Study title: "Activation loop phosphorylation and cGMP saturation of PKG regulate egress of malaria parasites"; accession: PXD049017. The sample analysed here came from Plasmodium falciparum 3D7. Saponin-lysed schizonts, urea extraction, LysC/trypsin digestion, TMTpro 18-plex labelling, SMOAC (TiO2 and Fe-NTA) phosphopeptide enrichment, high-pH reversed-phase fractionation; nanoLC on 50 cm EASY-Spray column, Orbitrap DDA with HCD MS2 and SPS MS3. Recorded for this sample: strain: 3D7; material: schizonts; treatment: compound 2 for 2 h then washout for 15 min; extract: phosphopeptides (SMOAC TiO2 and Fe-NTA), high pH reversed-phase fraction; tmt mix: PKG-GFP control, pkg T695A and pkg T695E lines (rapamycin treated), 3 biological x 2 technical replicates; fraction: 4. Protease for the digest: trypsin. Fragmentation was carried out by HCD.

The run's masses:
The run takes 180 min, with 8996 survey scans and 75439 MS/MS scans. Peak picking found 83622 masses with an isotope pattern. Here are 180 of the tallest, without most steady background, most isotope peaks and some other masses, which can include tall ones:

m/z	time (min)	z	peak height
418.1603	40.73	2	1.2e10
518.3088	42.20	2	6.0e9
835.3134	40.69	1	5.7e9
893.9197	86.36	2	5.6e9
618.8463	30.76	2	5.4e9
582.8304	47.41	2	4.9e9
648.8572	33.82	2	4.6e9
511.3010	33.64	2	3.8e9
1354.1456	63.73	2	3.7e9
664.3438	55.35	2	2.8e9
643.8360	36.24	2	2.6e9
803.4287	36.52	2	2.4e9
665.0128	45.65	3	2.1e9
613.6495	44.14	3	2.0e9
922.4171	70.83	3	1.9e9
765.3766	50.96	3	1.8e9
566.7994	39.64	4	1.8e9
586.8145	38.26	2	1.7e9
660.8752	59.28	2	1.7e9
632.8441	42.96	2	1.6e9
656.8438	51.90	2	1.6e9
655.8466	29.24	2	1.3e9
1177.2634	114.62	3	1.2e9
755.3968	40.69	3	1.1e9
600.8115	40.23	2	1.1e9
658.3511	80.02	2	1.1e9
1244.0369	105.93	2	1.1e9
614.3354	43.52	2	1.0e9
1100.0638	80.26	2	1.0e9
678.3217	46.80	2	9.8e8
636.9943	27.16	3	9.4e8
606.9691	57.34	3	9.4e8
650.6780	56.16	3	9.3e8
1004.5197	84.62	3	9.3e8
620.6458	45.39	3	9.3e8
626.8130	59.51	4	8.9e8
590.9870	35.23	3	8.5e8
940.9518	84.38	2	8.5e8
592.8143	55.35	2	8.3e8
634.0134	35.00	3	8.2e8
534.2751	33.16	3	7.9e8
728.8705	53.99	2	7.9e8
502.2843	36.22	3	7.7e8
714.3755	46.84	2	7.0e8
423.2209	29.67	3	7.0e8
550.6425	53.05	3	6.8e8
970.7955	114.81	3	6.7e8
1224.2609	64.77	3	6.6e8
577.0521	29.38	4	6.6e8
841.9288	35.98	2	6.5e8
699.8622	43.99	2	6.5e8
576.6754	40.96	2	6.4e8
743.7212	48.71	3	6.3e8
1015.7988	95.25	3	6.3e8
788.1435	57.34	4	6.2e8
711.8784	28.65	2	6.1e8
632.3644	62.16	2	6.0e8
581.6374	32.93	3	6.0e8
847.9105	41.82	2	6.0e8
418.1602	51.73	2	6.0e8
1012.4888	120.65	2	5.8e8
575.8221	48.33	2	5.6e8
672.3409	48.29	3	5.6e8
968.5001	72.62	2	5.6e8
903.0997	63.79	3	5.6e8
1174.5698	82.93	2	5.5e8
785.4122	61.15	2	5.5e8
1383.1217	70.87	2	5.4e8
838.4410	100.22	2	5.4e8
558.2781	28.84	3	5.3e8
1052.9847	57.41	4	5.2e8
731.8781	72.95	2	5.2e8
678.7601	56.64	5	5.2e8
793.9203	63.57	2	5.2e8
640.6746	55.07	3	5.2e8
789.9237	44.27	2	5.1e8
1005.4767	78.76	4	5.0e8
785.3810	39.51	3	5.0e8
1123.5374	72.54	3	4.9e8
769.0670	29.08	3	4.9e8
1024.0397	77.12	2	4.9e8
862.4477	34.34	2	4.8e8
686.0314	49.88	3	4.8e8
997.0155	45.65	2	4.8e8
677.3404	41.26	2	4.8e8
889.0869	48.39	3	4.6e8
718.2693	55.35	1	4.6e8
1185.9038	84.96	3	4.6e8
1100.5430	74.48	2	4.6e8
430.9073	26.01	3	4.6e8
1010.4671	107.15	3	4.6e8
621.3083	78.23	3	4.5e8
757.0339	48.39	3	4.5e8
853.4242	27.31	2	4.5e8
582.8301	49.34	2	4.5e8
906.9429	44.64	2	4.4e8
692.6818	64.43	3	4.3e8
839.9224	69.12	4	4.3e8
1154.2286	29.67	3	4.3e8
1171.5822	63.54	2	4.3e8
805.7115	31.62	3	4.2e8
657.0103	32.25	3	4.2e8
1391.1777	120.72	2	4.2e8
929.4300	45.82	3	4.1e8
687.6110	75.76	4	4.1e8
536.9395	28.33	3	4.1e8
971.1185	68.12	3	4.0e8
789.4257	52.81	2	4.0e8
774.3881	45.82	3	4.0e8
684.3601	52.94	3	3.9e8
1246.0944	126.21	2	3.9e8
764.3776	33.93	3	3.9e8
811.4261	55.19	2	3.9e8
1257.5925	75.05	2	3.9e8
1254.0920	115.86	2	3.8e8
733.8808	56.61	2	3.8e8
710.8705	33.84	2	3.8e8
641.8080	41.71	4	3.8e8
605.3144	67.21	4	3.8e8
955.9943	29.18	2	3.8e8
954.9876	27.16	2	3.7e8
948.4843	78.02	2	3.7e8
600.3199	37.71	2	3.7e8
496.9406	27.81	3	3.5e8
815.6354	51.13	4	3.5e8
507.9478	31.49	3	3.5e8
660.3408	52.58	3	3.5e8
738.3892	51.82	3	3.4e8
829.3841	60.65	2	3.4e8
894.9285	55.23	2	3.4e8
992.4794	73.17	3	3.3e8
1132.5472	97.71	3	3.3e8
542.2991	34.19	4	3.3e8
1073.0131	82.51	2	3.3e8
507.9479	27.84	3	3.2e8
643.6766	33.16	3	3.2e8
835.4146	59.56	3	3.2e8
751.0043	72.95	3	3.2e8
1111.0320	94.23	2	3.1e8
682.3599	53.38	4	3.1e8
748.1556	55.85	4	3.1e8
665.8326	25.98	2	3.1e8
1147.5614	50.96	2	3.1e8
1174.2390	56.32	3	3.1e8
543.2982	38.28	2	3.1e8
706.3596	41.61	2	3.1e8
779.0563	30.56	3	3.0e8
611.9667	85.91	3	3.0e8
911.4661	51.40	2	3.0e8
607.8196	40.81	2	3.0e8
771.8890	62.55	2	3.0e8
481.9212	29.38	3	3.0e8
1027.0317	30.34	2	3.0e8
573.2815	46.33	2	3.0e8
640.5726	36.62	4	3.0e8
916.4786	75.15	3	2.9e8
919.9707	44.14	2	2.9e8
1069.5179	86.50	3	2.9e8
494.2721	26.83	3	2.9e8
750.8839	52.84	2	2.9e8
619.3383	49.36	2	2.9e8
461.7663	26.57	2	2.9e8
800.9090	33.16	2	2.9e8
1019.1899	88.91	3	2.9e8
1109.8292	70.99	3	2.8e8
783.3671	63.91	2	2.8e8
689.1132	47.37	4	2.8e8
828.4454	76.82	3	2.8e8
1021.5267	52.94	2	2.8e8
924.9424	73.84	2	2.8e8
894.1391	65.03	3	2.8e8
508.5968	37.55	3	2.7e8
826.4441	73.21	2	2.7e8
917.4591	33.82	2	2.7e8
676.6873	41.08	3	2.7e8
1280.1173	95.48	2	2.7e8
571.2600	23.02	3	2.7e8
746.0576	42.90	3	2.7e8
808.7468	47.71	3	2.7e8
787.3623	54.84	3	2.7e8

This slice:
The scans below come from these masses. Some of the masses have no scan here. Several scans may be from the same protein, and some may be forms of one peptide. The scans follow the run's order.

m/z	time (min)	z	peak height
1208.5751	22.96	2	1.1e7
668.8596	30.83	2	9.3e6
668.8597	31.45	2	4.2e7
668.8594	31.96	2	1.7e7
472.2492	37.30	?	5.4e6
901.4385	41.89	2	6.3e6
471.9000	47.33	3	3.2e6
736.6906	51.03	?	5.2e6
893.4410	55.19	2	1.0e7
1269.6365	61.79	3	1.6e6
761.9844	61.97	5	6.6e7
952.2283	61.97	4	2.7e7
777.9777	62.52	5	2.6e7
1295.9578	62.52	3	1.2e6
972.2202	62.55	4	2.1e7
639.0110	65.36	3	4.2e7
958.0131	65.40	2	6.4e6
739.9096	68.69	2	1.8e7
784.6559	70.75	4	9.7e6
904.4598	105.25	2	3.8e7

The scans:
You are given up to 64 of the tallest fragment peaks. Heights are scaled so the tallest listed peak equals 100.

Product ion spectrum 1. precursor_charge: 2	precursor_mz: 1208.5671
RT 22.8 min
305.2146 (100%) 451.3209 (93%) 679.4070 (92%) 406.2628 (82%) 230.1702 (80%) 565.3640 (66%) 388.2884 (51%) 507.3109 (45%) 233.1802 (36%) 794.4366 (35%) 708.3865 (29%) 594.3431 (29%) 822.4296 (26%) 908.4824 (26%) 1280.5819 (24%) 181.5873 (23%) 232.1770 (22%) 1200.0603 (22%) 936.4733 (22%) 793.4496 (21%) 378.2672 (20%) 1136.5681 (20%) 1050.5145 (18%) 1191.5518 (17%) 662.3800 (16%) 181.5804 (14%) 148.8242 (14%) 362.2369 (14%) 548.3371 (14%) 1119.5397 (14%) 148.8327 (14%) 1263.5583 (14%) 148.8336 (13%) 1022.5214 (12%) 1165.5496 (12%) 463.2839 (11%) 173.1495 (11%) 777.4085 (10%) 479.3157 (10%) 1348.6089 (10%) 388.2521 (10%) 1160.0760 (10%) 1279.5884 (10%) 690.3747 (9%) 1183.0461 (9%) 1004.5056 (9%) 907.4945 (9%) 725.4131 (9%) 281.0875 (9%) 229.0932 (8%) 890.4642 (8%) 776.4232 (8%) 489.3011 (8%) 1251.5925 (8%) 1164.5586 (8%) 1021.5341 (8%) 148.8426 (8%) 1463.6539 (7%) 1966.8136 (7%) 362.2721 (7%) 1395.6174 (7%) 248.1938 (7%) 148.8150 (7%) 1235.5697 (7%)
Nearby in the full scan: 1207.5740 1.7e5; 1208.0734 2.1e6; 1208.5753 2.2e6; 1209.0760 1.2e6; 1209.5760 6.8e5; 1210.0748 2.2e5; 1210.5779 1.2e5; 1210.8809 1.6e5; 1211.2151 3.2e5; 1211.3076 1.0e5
Matches:
  (tmtpro)-QNHHDNNN(deam)NDNNNNK(tmtpro) isolated at M+1 (confidence 0.85)
Fragment annotation: 305.2146 -> intact tag | 451.3209 -> y1 | 548.3371 -> y2-NH3 | 565.3640 -> y2 | 662.3800 -> y3-NH3 | 679.4070 -> y3 | 776.4232 -> y4-NH3 | 793.4496 -> y4 | 890.4642 -> y5-NH3 | 907.4945 -> y5 | 936.4733 -> b5 | 1004.5056 -> y6-H2O | 1022.5214 -> y6 | 1050.5145 -> b6 | 1119.5397 -> y7-NH3 | 1136.5681 -> y7 | 1164.5586 -> b7 | 1251.5925 -> y8 | 1279.5884 -> b8 | 1280.5819 -> b8 isotope | 1348.6089 -> y9-NH3

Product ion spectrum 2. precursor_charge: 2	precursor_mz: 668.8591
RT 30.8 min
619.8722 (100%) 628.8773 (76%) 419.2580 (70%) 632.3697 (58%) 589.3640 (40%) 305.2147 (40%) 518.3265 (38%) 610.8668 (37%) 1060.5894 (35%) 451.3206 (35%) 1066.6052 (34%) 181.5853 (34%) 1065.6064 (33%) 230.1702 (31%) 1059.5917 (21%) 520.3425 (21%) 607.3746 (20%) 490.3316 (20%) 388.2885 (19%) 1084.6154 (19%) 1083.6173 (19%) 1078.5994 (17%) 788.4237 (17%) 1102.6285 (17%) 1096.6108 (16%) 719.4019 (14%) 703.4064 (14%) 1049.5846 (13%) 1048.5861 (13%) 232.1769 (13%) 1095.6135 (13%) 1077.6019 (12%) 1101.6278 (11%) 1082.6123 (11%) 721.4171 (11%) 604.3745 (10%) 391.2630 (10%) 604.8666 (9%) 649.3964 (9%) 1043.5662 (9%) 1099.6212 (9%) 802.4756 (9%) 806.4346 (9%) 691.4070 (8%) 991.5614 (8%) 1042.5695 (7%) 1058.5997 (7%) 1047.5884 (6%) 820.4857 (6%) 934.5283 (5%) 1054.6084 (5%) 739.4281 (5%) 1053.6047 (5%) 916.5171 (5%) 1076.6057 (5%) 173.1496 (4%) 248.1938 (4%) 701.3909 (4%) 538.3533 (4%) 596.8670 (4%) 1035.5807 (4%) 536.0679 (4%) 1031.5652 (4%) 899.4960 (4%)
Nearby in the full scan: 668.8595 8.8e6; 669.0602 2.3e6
Matches:
  (tmtpro)-NSGVGS(ph)K(tmtpro) (confidence 0.65)
  (tmtpro)-NS(ph)GVGSK(tmtpro) (confidence 0.25)
Positional isomers that this scan does not fully resolve.
Fragment annotation for the leading candidate: 305.2147 -> intact tag | 391.2630 -> a1 | 419.2580 -> b1 | 451.3206 -> y1 | 520.3425 -> y2-H3PO4 | 619.8722 -> prec-H3PO4(2+) | 691.4070 -> a5 | 701.3909 -> b5-H2O | 719.4019 -> b5 | 788.4237 -> b6-H3PO4 | 820.4857 -> y6-H3PO4

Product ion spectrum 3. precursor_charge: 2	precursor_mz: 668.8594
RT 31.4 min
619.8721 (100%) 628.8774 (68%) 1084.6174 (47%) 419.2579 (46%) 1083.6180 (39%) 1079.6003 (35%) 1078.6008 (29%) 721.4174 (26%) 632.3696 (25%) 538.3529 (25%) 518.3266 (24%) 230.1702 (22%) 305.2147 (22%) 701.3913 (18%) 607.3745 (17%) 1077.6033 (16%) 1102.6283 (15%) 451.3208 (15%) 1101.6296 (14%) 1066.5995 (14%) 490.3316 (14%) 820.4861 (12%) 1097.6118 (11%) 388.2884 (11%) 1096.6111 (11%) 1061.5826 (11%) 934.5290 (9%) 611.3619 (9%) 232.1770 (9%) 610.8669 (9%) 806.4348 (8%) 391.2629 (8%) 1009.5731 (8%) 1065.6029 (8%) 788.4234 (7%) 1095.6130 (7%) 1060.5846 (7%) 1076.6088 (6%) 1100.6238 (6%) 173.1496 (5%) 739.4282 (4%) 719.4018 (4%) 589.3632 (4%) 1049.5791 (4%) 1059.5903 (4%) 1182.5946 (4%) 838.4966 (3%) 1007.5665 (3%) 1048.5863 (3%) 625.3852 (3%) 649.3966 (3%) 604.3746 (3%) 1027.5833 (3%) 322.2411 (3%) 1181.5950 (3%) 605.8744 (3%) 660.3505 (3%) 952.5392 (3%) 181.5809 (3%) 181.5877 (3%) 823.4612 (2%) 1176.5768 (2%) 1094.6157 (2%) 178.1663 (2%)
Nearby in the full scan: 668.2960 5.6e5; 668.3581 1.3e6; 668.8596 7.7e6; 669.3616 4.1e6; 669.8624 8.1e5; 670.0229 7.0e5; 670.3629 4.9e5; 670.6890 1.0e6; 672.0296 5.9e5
Matches:
  (tmtpro)-NS(ph)GVGSK(tmtpro) (confidence 0.85)
  (tmtpro)-NSGVGS(ph)K(tmtpro) (confidence 0.05)
Positional isomers that this scan does not fully resolve.
Fragment annotation for the leading candidate: 305.2147 -> intact tag | 391.2629 -> a1 | 419.2579 -> b1 | 451.3208 -> y1 | 538.3529 -> y2 | 619.8721 -> prec-H3PO4(2+) | 660.3505 -> prec-NH3(2+) | 701.3913 -> b5-H3PO4 | 788.4234 -> b6-H3PO4 | 820.4861 -> y6-H3PO4

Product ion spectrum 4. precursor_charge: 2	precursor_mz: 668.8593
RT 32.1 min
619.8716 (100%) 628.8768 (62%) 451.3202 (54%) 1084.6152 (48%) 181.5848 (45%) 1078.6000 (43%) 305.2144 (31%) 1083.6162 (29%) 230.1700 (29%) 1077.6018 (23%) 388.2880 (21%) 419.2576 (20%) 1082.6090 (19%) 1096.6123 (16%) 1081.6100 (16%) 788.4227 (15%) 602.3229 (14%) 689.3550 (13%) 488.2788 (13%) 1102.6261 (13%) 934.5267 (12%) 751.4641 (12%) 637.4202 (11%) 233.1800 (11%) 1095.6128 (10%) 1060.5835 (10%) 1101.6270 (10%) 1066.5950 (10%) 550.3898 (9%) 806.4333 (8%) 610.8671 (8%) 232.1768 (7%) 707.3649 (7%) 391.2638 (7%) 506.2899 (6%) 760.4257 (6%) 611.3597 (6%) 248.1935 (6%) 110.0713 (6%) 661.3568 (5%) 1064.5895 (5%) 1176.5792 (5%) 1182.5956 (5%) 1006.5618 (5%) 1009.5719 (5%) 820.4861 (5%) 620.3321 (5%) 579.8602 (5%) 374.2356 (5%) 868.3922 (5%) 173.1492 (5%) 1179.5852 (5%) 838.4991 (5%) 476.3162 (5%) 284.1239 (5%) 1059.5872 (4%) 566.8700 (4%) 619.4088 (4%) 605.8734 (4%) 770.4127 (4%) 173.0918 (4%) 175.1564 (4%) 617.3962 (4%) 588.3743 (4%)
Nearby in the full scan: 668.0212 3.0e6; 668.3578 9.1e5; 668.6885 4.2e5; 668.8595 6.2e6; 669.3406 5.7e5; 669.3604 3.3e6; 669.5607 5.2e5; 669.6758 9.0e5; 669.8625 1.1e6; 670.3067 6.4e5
Matches:
  (tmtpro)-NSGVGS(ph)K(tmtpro) (confidence 0.45)
  (tmtpro)-NS(ph)GVGSK(tmtpro) (confidence 0.40)
Positional isomers that this scan does not fully resolve.
Fragment annotation for the leading candidate: 305.2144 -> intact tag | 391.2638 -> a1 | 419.2576 -> b1 | 451.3202 -> y1 | 488.2788 -> b2-H2O | 506.2899 -> b2 | 619.8716 -> prec-H3PO4(2+) | 788.4227 -> b6-H3PO4 | 820.4861 -> y6-H3PO4 | 868.3922 -> b6-H2O

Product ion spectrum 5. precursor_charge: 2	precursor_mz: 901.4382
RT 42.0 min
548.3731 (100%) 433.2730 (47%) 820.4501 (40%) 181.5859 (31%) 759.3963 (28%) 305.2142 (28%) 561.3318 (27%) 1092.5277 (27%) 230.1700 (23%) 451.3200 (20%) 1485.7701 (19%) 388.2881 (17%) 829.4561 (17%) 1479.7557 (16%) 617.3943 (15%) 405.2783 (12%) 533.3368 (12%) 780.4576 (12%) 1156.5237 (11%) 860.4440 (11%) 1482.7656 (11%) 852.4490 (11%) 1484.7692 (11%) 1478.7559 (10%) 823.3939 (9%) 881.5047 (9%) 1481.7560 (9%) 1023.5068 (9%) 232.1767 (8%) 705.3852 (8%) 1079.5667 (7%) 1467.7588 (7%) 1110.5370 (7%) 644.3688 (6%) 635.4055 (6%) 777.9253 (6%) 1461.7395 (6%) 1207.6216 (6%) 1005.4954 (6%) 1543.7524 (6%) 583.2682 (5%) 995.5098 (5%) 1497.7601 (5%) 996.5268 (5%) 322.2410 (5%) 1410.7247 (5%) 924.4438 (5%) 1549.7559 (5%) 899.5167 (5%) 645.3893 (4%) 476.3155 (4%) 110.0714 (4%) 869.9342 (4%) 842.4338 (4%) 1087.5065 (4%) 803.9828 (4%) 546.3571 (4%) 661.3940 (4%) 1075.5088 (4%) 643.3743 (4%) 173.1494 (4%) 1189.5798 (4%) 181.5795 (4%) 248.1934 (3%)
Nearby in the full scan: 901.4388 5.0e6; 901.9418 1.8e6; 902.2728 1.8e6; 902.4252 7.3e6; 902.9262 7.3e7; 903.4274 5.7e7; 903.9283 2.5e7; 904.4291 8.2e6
Matches:
  (tmtpro)-QQM(ox)DTYS(ph)PK(tmtpro) (confidence 0.99)
Fragment annotation: 305.2142 -> intact tag | 405.2783 -> a1 | 433.2730 -> b1 | 451.3200 -> y1 | 533.3368 -> a2 | 548.3731 -> y2 | 561.3318 -> b2 | 617.3943 -> y3-H3PO4 | 644.3688 -> b3-CH4SO | 759.3963 -> b4-CH4SO | 780.4576 -> y4-H3PO4 | 823.3939 -> b4 | 852.4490 -> prec-H3PO4(2+) | 860.4440 -> b5-CH4SO | 881.5047 -> y5-H3PO4 | 924.4438 -> b5 | 996.5268 -> y6-H3PO4 | 1023.5068 -> b6-CH4SO | 1087.5065 -> b6 | 1156.5237 -> b7-H3PO4

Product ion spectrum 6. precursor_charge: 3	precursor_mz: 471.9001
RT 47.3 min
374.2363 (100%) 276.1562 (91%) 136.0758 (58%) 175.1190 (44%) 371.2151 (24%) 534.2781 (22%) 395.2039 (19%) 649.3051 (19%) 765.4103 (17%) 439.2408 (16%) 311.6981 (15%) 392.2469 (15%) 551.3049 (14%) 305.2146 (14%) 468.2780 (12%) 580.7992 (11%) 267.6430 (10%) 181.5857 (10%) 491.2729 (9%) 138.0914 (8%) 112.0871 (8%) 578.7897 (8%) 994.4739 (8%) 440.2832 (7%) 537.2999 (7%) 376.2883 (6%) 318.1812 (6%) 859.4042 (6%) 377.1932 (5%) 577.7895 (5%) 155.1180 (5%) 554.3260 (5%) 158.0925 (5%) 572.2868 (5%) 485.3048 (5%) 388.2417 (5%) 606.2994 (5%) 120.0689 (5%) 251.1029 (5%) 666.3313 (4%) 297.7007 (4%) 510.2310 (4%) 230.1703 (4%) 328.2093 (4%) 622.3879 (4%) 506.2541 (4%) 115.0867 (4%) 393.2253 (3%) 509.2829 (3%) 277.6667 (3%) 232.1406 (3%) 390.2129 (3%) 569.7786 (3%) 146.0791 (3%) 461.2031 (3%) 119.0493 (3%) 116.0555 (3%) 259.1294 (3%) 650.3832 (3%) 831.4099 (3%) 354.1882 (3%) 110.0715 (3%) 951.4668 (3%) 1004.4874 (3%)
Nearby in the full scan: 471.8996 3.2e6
Matches:
  (tmtpro)-YS(ph)IDYGRR (confidence 0.99)
Fragment annotation: 112.0871 -> imm. R-NH3 | 136.0758 -> imm. Y | 158.0925 -> y1-NH3 | 175.1190 -> y1 | 267.6430 -> y4-NH3(2+) | 276.1562 -> y4(2+) | 305.2146 -> intact tag | 371.2151 -> y3-NH3 | 377.1932 -> int. YGR | 388.2417 -> y3 | 390.2129 -> y6(2+) | 439.2408 -> prec-H3PO4(3+) | 440.2832 -> a1 | 468.2780 -> b1 | 534.2781 -> y4-NH3 | 537.2999 -> b2-H3PO4 | 551.3049 -> y4 | 649.3051 -> y5-NH3 | 650.3832 -> b3-H3PO4 | 666.3313 -> y5 | 765.4103 -> b4-H3PO4

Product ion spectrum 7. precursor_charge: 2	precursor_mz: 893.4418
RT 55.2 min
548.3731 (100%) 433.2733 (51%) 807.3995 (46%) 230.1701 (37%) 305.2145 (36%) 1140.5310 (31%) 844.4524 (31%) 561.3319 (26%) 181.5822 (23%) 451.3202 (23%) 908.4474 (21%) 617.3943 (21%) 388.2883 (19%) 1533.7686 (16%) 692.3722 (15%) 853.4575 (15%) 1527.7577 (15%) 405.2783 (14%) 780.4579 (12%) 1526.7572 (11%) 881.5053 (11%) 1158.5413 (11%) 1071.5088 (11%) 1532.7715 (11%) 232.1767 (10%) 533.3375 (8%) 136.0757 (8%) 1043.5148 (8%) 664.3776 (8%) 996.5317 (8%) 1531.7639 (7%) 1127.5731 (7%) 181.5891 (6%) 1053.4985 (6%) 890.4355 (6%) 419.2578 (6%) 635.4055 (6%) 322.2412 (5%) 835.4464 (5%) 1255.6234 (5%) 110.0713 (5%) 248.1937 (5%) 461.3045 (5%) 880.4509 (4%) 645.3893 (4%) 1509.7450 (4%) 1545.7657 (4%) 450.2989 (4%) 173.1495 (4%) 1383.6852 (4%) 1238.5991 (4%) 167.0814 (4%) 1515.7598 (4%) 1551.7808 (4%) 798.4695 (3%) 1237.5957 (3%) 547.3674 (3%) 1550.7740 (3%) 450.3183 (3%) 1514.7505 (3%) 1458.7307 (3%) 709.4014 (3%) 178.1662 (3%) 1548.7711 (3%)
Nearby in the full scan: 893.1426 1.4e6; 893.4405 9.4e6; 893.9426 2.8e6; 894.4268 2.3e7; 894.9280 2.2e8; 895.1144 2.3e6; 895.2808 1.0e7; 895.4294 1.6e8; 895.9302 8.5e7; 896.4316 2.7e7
Against scan 5, the neutral mass is about 15.99 Da lighter. The peaks in common include scan 5's b1, b2, y1 and y2. Shifted by that mass: scan 5's b4 to 807.3995, b5 to 908.4474, b6 to 1071.5088.
Matches:
  (tmtpro)-QQMDTYS(ph)PK(tmtpro) (confidence 0.98)
Fragment annotation: 136.0757 -> imm. Y | 305.2145 -> intact tag | 405.2783 -> a1 | 433.2733 -> b1 | 451.3202 -> y1 | 533.3375 -> a2 | 548.3731 -> y2 | 561.3319 -> b2 | 617.3943 -> y3-H3PO4 | 664.3776 -> a3 | 692.3722 -> b3 | 780.4579 -> y4-H3PO4 | 807.3995 -> b4 | 844.4524 -> prec-H3PO4(2+) | 880.4509 -> a5 | 881.5053 -> y5-H3PO4 | 890.4355 -> b5-H2O | 908.4474 -> b5 | 996.5317 -> y6-H3PO4 | 1043.5148 -> a6 | 1053.4985 -> b6-H2O | 1071.5088 -> b6 | 1127.5731 -> y7-H3PO4 | 1140.5310 -> b7-H3PO4 | 1237.5957 -> b8-H3PO4 | 1238.5991 -> b8-H3PO4 isotope | 1255.6234 -> y8-H3PO4

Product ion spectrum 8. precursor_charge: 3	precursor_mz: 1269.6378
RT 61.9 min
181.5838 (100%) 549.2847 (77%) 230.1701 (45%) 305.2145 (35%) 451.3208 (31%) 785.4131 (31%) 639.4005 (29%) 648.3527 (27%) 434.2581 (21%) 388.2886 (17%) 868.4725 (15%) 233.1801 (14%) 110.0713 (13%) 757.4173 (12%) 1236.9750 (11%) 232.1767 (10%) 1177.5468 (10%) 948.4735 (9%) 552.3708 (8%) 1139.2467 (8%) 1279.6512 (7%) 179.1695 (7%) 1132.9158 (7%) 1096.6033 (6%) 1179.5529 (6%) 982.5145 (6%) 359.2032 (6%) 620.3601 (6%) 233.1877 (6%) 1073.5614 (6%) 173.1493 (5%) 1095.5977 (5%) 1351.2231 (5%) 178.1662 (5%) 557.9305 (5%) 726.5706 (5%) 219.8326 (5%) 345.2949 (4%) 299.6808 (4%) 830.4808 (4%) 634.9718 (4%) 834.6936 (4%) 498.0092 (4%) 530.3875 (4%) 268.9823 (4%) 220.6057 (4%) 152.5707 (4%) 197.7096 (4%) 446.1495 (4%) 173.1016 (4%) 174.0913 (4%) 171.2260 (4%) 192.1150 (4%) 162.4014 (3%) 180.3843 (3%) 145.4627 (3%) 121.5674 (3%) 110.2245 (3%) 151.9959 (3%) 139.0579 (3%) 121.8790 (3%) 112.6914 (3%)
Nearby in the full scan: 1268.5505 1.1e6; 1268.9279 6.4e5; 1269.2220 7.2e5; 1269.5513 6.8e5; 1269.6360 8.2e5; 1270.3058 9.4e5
Matches:
  (tmtpro)-EDVHYNDEEEK(tmtpro)K(tmtpro)S(ph)DLNNDSTK(tmtpro) isolated at M+1 (confidence 0.99)
Fragment annotation: 110.0713 -> imm. H | 305.2145 -> intact tag | 434.2581 -> b1 | 451.3208 -> y1 | 549.2847 -> b2 | 552.3708 -> y2 | 620.3601 -> a3 | 639.4005 -> y3 | 648.3527 -> b3 | 757.4173 -> a4 | 785.4131 -> b4 | 868.4725 -> y5 | 948.4735 -> b5 | 982.5145 -> y6 | 1095.5977 -> y7 | 1096.6033 -> y7 isotope | 1177.5468 -> b7 | 1279.6512 -> y9-H3PO4

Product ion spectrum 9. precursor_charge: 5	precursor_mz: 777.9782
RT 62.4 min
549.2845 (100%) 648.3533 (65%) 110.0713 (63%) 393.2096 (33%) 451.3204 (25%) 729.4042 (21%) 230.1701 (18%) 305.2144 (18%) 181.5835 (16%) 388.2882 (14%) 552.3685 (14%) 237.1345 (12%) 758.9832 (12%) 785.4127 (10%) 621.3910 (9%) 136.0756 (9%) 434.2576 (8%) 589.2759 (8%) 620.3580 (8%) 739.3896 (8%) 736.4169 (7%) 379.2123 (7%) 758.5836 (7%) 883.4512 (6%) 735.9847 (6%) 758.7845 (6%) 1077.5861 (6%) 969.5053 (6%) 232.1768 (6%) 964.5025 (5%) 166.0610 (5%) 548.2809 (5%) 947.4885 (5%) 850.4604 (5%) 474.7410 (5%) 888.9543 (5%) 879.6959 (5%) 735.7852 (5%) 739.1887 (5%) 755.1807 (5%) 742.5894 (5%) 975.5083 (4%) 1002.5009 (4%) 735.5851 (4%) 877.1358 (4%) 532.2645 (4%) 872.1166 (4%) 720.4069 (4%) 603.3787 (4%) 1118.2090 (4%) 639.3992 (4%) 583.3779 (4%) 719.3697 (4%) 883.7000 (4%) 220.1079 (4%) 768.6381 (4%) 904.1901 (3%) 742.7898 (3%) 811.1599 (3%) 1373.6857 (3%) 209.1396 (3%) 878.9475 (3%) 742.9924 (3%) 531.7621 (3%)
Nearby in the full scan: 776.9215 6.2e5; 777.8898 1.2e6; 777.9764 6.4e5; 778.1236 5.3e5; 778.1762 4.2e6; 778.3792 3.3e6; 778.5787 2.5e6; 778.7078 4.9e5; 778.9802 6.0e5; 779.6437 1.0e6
Matches:
  (tmtpro)-EDVHYNDEEEK(tmtpro)K(tmtpro)S(ph)DLNNDS(ph)TK(tmtpro) (confidence 0.98)
Fragment annotation: 110.0713 -> imm. H | 136.0756 -> imm. Y | 209.1396 -> int. VH-CO | 237.1345 -> int. VH | 305.2144 -> intact tag | 393.2096 -> b4(2+) | 434.2576 -> b1 | 451.3204 -> y1 | 474.7410 -> b5(2+) | 531.7621 -> b6(2+) | 532.2645 -> b6(2+) isotope | 549.2845 -> b2 | 552.3685 -> y2 | 589.2759 -> b7(2+) | 620.3580 -> a3 | 621.3910 -> y3-H3PO4 | 648.3533 -> b3 | 719.3697 -> y3 | 736.4169 -> y4-H3PO4 | 785.4127 -> b4 | 850.4604 -> y5-H3PO4 | 964.5025 -> y6-H3PO4 | 1077.5861 -> y7-H3PO4

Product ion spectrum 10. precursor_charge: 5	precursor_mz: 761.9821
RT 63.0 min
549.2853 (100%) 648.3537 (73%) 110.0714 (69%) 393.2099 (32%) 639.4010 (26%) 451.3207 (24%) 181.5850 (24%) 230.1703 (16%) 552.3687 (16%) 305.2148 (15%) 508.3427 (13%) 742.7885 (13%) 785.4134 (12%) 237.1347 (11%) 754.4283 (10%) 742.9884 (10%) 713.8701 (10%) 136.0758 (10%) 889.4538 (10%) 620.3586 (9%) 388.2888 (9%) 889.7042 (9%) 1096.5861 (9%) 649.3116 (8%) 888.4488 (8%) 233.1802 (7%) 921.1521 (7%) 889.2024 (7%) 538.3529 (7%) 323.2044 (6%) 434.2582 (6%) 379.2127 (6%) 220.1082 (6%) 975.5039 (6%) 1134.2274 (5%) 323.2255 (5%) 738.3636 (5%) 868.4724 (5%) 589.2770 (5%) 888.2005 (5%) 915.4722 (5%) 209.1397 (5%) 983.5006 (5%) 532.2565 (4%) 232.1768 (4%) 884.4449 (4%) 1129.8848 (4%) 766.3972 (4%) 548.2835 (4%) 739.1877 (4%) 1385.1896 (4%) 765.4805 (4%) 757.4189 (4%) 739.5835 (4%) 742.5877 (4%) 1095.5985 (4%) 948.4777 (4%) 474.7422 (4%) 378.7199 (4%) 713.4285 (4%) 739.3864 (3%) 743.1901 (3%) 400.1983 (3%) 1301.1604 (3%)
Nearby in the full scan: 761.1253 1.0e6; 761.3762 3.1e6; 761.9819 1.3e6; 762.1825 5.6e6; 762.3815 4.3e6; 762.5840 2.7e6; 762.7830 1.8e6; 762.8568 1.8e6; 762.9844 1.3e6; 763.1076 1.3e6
Relative to scan 9, the neutral mass is about 79.98 Da lighter. Recurring here: scan 9's b2, b3, b4, b4(2+), b5(2+), b7(2+), y1 and y2. Moved by the same mass: scan 9's y3 to 639.4010.
Matches:
  (tmtpro)-EDVHYNDEEEK(tmtpro)K(tmtpro)S(ph)DLNNDSTK(tmtpro) (confidence 0.99)
Fragment annotation: 110.0714 -> imm. H | 136.0758 -> imm. Y | 209.1397 -> int. VH-CO | 237.1347 -> int. VH | 305.2148 -> intact tag | 393.2099 -> b4(2+) | 400.1983 -> int. VHY | 434.2582 -> b1 | 451.3207 -> y1 | 474.7422 -> b5(2+) | 549.2853 -> b2 | 552.3687 -> y2 | 589.2770 -> b7(2+) | 620.3586 -> a3 | 639.4010 -> y3 | 648.3537 -> b3 | 754.4283 -> y4 | 757.4189 -> a4 | 785.4134 -> b4 | 868.4724 -> y5 | 915.4722 -> y15(3+) | 948.4777 -> b5 | 1095.5985 -> y7

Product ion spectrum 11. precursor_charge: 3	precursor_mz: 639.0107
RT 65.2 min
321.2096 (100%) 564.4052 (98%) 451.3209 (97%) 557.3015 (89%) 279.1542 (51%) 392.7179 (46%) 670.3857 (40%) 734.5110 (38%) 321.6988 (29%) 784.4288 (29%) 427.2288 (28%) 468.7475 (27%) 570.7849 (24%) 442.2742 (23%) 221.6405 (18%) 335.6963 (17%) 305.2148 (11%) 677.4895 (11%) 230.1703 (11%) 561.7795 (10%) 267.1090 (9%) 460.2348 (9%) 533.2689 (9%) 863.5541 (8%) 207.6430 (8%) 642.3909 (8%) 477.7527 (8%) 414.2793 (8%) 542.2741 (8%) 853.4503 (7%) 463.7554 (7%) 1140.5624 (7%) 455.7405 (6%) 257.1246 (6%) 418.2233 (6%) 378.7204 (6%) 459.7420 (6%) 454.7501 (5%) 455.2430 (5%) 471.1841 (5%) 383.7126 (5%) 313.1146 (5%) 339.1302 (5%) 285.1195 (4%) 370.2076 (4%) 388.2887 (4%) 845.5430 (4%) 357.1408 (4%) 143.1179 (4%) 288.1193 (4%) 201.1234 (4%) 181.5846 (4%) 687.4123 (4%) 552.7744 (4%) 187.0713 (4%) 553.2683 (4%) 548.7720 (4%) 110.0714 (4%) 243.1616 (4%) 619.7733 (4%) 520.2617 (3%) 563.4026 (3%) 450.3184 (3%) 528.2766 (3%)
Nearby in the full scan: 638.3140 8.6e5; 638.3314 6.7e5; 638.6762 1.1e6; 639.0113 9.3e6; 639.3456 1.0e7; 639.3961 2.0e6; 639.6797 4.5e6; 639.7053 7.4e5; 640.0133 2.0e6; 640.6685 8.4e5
Matches:
  (tmtpro)-HDINS(ph)TEGIIK(tmtpro) (confidence 0.98)
Fragment annotation: 110.0714 -> imm. H | 187.0713 -> int. EG | 221.6405 -> b1(2+) | 279.1542 -> b2(2+) | 288.1193 -> int. TEG | 305.2148 -> intact tag | 335.6963 -> b3(2+) | 383.7126 -> b4-H2O(2+) | 392.7179 -> b4(2+) | 414.2793 -> a1 | 427.2288 -> b5-H3PO4(2+) | 442.2742 -> b1 | 451.3209 -> y1 | 477.7527 -> b6-H3PO4(2+) | 542.2741 -> b7-H3PO4(2+) | 557.3015 -> b2 | 564.4052 -> y2 | 570.7849 -> b8-H3PO4(2+) | 619.7733 -> b8(2+) | 642.3909 -> a3 | 670.3857 -> b3 | 677.4895 -> y3 | 734.5110 -> y4 | 784.4288 -> b4 | 845.5430 -> y5-H2O | 853.4503 -> b5-H3PO4 | 863.5541 -> y5 | 1140.5624 -> b8-H3PO4

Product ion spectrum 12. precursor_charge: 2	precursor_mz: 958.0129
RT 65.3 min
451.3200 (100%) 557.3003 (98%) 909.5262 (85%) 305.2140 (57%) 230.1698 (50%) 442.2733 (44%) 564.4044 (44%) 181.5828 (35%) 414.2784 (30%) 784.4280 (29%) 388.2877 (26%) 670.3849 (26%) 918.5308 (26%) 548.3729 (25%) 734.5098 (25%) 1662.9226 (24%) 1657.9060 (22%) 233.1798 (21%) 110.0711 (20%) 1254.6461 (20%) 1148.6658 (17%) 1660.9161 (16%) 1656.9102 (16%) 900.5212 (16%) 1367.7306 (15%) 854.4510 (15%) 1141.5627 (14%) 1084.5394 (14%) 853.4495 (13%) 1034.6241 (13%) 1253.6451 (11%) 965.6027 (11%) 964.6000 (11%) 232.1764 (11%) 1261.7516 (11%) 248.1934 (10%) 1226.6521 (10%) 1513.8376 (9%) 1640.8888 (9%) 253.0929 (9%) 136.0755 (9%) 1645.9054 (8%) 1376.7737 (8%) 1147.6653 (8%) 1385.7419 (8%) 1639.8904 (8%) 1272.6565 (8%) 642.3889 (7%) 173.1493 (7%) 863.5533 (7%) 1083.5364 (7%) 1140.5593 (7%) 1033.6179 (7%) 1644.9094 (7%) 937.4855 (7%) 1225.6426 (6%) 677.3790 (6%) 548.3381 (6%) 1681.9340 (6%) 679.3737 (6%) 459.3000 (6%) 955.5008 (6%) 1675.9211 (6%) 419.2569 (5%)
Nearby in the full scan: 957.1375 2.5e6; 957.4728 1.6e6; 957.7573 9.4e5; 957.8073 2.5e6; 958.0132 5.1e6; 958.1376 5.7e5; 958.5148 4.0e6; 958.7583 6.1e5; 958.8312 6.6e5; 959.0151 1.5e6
The same neutral mass as scan 11, at another charge and at about the same time. The peaks in common include scan 11's b1, b2, b3, b4, y1, y2, y4 and y5.
Matches:
  (tmtpro)-HDINS(ph)TEGIIK(tmtpro) (confidence 0.98)
Fragment annotation: 110.0711 -> imm. H | 305.2140 -> intact tag | 414.2784 -> a1 | 442.2733 -> b1 | 451.3200 -> y1 | 557.3003 -> b2 | 564.4044 -> y2 | 642.3889 -> a3 | 670.3849 -> b3 | 734.5098 -> y4 | 784.4280 -> b4 | 853.4495 -> b5-H3PO4 | 863.5533 -> y5 | 964.6000 -> y6 | 965.6027 -> y6 isotope | 1033.6179 -> y7-H3PO4 | 1083.5364 -> b7-H3PO4 | 1140.5593 -> b8-H3PO4 | 1147.6653 -> y8-H3PO4 | 1253.6451 -> b9-H3PO4

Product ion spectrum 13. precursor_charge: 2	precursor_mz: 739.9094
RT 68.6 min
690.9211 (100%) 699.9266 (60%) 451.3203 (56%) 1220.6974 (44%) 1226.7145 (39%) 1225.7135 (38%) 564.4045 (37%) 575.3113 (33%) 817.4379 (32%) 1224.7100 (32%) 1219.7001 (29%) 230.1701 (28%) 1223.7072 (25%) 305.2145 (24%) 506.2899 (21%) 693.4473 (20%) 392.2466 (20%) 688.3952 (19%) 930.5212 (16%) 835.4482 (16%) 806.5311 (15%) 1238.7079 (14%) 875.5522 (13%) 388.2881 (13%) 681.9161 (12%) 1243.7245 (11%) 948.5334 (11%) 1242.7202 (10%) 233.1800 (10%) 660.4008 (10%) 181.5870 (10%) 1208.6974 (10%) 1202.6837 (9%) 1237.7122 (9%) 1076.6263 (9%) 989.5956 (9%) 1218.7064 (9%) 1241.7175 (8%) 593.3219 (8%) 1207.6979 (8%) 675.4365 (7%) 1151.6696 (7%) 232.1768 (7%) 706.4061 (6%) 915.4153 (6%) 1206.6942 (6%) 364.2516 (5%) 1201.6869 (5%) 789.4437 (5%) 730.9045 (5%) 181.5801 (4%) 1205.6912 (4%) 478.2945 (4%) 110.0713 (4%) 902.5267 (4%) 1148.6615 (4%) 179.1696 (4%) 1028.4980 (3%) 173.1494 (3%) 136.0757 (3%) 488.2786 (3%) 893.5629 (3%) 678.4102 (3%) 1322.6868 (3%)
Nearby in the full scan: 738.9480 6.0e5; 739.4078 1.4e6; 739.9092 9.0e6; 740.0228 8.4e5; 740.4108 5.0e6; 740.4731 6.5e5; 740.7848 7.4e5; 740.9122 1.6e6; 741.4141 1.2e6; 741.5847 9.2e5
Matches:
  (tmtpro)-SNS(ph)LELK(tmtpro) (confidence 0.99)
Fragment annotation: 305.2145 -> intact tag | 364.2516 -> a1 | 392.2466 -> b1 | 451.3203 -> y1 | 478.2945 -> a2 | 488.2786 -> b2-H2O | 506.2899 -> b2 | 564.4045 -> y2 | 575.3113 -> b3-H3PO4 | 675.4365 -> y3-H2O | 688.3952 -> b4-H3PO4 | 690.9211 -> prec-H3PO4(2+) | 693.4473 -> y3 | 730.9045 -> prec-H2O(2+) | 806.5311 -> y4 | 817.4379 -> b5-H3PO4 | 875.5522 -> y5-H3PO4 | 915.4153 -> b5 | 930.5212 -> b6-H3PO4 | 989.5956 -> y6-H3PO4 | 1028.4980 -> b6

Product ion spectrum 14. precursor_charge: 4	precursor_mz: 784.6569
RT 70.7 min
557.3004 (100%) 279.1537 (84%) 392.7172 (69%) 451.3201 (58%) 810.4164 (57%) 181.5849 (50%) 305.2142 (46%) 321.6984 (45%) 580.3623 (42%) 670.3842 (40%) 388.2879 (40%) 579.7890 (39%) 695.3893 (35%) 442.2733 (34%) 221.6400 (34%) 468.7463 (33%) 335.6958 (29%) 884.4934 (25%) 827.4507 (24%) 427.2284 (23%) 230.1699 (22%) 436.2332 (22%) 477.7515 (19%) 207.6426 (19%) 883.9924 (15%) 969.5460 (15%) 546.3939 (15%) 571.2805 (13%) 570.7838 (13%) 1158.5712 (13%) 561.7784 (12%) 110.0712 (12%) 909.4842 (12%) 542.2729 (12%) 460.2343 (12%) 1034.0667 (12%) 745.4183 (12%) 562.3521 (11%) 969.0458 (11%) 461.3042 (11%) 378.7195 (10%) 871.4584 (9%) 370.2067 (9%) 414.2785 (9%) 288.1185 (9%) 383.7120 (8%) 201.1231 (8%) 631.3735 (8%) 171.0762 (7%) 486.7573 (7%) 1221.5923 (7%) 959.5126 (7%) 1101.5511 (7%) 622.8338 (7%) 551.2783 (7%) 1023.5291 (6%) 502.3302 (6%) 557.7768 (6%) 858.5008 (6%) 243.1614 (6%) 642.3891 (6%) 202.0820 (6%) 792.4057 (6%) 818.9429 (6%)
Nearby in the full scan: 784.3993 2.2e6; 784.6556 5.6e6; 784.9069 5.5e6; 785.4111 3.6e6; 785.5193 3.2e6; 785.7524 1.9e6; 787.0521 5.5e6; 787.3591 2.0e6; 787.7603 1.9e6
Against scan 12, the neutral mass is about 1220.59 Da heavier. Shared peaks include that scan's b1, b2, b3 and y1.
Matches:
  (tmtpro)-HDINSTEGIIK(tmtpro)S(ph)ENVDDEK(tmtpro) (confidence 0.99)
Fragment annotation: 110.0712 -> imm. H | 202.0820 -> int. NS | 221.6400 -> b1(2+) | 279.1537 -> b2(2+) | 288.1185 -> int. TEG | 305.2142 -> intact tag | 335.6958 -> b3(2+) | 383.7120 -> b4-H2O(2+) | 392.7172 -> b4(2+) | 414.2785 -> a1 | 427.2284 -> b5-H2O(2+) | 436.2332 -> b5(2+) | 442.2733 -> b1 | 451.3201 -> y1 | 477.7515 -> b6-H2O(2+) | 486.7573 -> b6(2+) | 542.2729 -> b7-H2O(2+) | 546.3939 -> int. IK(tmtpro) | 551.2783 -> b7(2+) | 557.3004 -> b2 | 562.3521 -> y2-H2O | 570.7838 -> b8-H2O(2+) | 571.2805 -> b8-NH3(2+) | 579.7890 -> b8(2+) | 580.3623 -> y2 | 642.3891 -> a3 | 670.3842 -> b3 | 695.3893 -> y3 | 792.4057 -> y4-H2O | 810.4164 -> y4 | 827.4507 -> y9-H3PO4(2+) | 871.4584 -> b5 | 883.9924 -> y10-H3PO4(2+) | 884.4934 -> y10-H3PO4(2+) isotope | 909.4842 -> y5 | 969.0458 -> y12-H3PO4(2+) | 969.5460 -> y12-H3PO4(2+) isotope | 1023.5291 -> y6 | 1101.5511 -> b7 | 1158.5712 -> b8 | 1221.5923 -> y8-H3PO4

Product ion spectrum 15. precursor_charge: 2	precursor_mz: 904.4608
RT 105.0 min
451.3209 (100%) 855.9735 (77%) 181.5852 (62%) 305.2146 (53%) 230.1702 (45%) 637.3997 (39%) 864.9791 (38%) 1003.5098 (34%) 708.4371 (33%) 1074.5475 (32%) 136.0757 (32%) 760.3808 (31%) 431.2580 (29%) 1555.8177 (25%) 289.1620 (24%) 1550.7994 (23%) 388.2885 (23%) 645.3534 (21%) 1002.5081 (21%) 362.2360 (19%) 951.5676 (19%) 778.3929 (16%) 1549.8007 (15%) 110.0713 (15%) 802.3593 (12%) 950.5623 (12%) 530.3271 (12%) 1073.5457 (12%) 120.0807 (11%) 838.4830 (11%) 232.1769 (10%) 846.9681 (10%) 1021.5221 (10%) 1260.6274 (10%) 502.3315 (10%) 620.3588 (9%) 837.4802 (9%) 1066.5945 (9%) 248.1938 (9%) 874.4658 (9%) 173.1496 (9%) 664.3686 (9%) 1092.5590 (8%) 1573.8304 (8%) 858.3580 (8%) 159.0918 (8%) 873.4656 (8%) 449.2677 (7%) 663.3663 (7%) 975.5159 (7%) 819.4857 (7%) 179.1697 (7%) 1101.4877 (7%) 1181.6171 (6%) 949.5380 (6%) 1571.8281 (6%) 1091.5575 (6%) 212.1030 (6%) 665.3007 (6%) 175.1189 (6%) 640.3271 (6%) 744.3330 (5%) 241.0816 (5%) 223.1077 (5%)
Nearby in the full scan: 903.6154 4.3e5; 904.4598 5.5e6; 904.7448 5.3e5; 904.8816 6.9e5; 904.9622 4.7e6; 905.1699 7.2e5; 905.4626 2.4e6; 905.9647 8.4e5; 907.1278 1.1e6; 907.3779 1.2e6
Matches:
  (tmtpro)-GS(ph)VDDLEAWK(tmtpro) (confidence 0.99)
Fragment annotation: 159.0918 -> imm. W | 305.2146 -> intact tag | 362.2360 -> b1 | 431.2580 -> b2-H3PO4 | 451.3209 -> y1 | 530.3271 -> b3-H3PO4 | 637.3997 -> y2 | 645.3534 -> b4-H3PO4 | 708.4371 -> y3 | 760.3808 -> b5-H3PO4 | 837.4802 -> y4 | 858.3580 -> b5 | 873.4656 -> b6-H3PO4 | 950.5623 -> y5 | 1002.5081 -> b7-H3PO4 | 1073.5457 -> b8-H3PO4

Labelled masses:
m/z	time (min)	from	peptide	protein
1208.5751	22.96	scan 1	(tmtpro)-QNHHDNNN(deam)NDNNNNK(tmtpro) isolated at M+1	Uncharacterized protein (Q8I4U7)
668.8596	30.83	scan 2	(tmtpro)-NSGVGS(ph)K(tmtpro) (site uncertain)	Uncharacterized protein (Q8I4U7)
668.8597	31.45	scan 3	(tmtpro)-NS(ph)GVGSK(tmtpro) (site uncertain)	Uncharacterized protein (Q8I4U7)
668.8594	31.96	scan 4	(tmtpro)-NSGVGS(ph)K(tmtpro) (site uncertain)	Uncharacterized protein (Q8I4U7)
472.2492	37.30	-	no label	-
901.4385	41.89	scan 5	(tmtpro)-QQM(ox)DTYS(ph)PK(tmtpro)	Uncharacterized protein (Q8I4U7)
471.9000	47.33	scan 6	(tmtpro)-YS(ph)IDYGRR	Uncharacterized protein (Q8I4U7)
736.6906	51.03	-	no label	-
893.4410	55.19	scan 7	(tmtpro)-QQMDTYS(ph)PK(tmtpro)	Uncharacterized protein (Q8I4U7)
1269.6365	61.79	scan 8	(tmtpro)-EDVHYNDEEEK(tmtpro)K(tmtpro)S(ph)DLNNDSTK(tmtpro) isolated at M+1	Uncharacterized protein (Q8I4U7)
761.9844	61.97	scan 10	(tmtpro)-EDVHYNDEEEK(tmtpro)K(tmtpro)S(ph)DLNNDSTK(tmtpro)	Uncharacterized protein (Q8I4U7)
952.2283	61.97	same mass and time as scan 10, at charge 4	(tmtpro)-EDVHYNDEEEK(tmtpro)K(tmtpro)S(ph)DLNNDSTK(tmtpro)	Uncharacterized protein (Q8I4U7)
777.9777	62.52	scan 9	(tmtpro)-EDVHYNDEEEK(tmtpro)K(tmtpro)S(ph)DLNNDS(ph)TK(tmtpro)	Uncharacterized protein (Q8I4U7)
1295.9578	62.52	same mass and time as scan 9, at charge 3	(tmtpro)-EDVHYNDEEEK(tmtpro)K(tmtpro)S(ph)DLNNDS(ph)TK(tmtpro)	Uncharacterized protein (Q8I4U7)
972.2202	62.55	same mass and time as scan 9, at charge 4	(tmtpro)-EDVHYNDEEEK(tmtpro)K(tmtpro)S(ph)DLNNDS(ph)TK(tmtpro)	Uncharacterized protein (Q8I4U7)
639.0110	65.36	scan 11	(tmtpro)-HDINS(ph)TEGIIK(tmtpro)	Uncharacterized protein (Q8I4U7)
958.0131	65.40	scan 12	(tmtpro)-HDINS(ph)TEGIIK(tmtpro)	Uncharacterized protein (Q8I4U7)
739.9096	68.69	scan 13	(tmtpro)-SNS(ph)LELK(tmtpro)	Uncharacterized protein (Q8I4U7)
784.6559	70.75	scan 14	(tmtpro)-HDINSTEGIIK(tmtpro)S(ph)ENVDDEK(tmtpro)	Uncharacterized protein (Q8I4U7)
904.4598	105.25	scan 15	(tmtpro)-GS(ph)VDDLEAWK(tmtpro)	Uncharacterized protein (Q8I4U7)

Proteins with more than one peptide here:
- Scans 1, 2, 3, 4, 5, 6, 7, 8, 9, 10, 11, 12, 13, 14 and 15: 9 peptides of Uncharacterized protein (PF3D7_1248700, Q8I4U7). These scans cover residues 218-226, 306-312, 353-360, 739-745, 823-843, 930-948, 1158-1167 and 1710-1724 of its 1989 residues.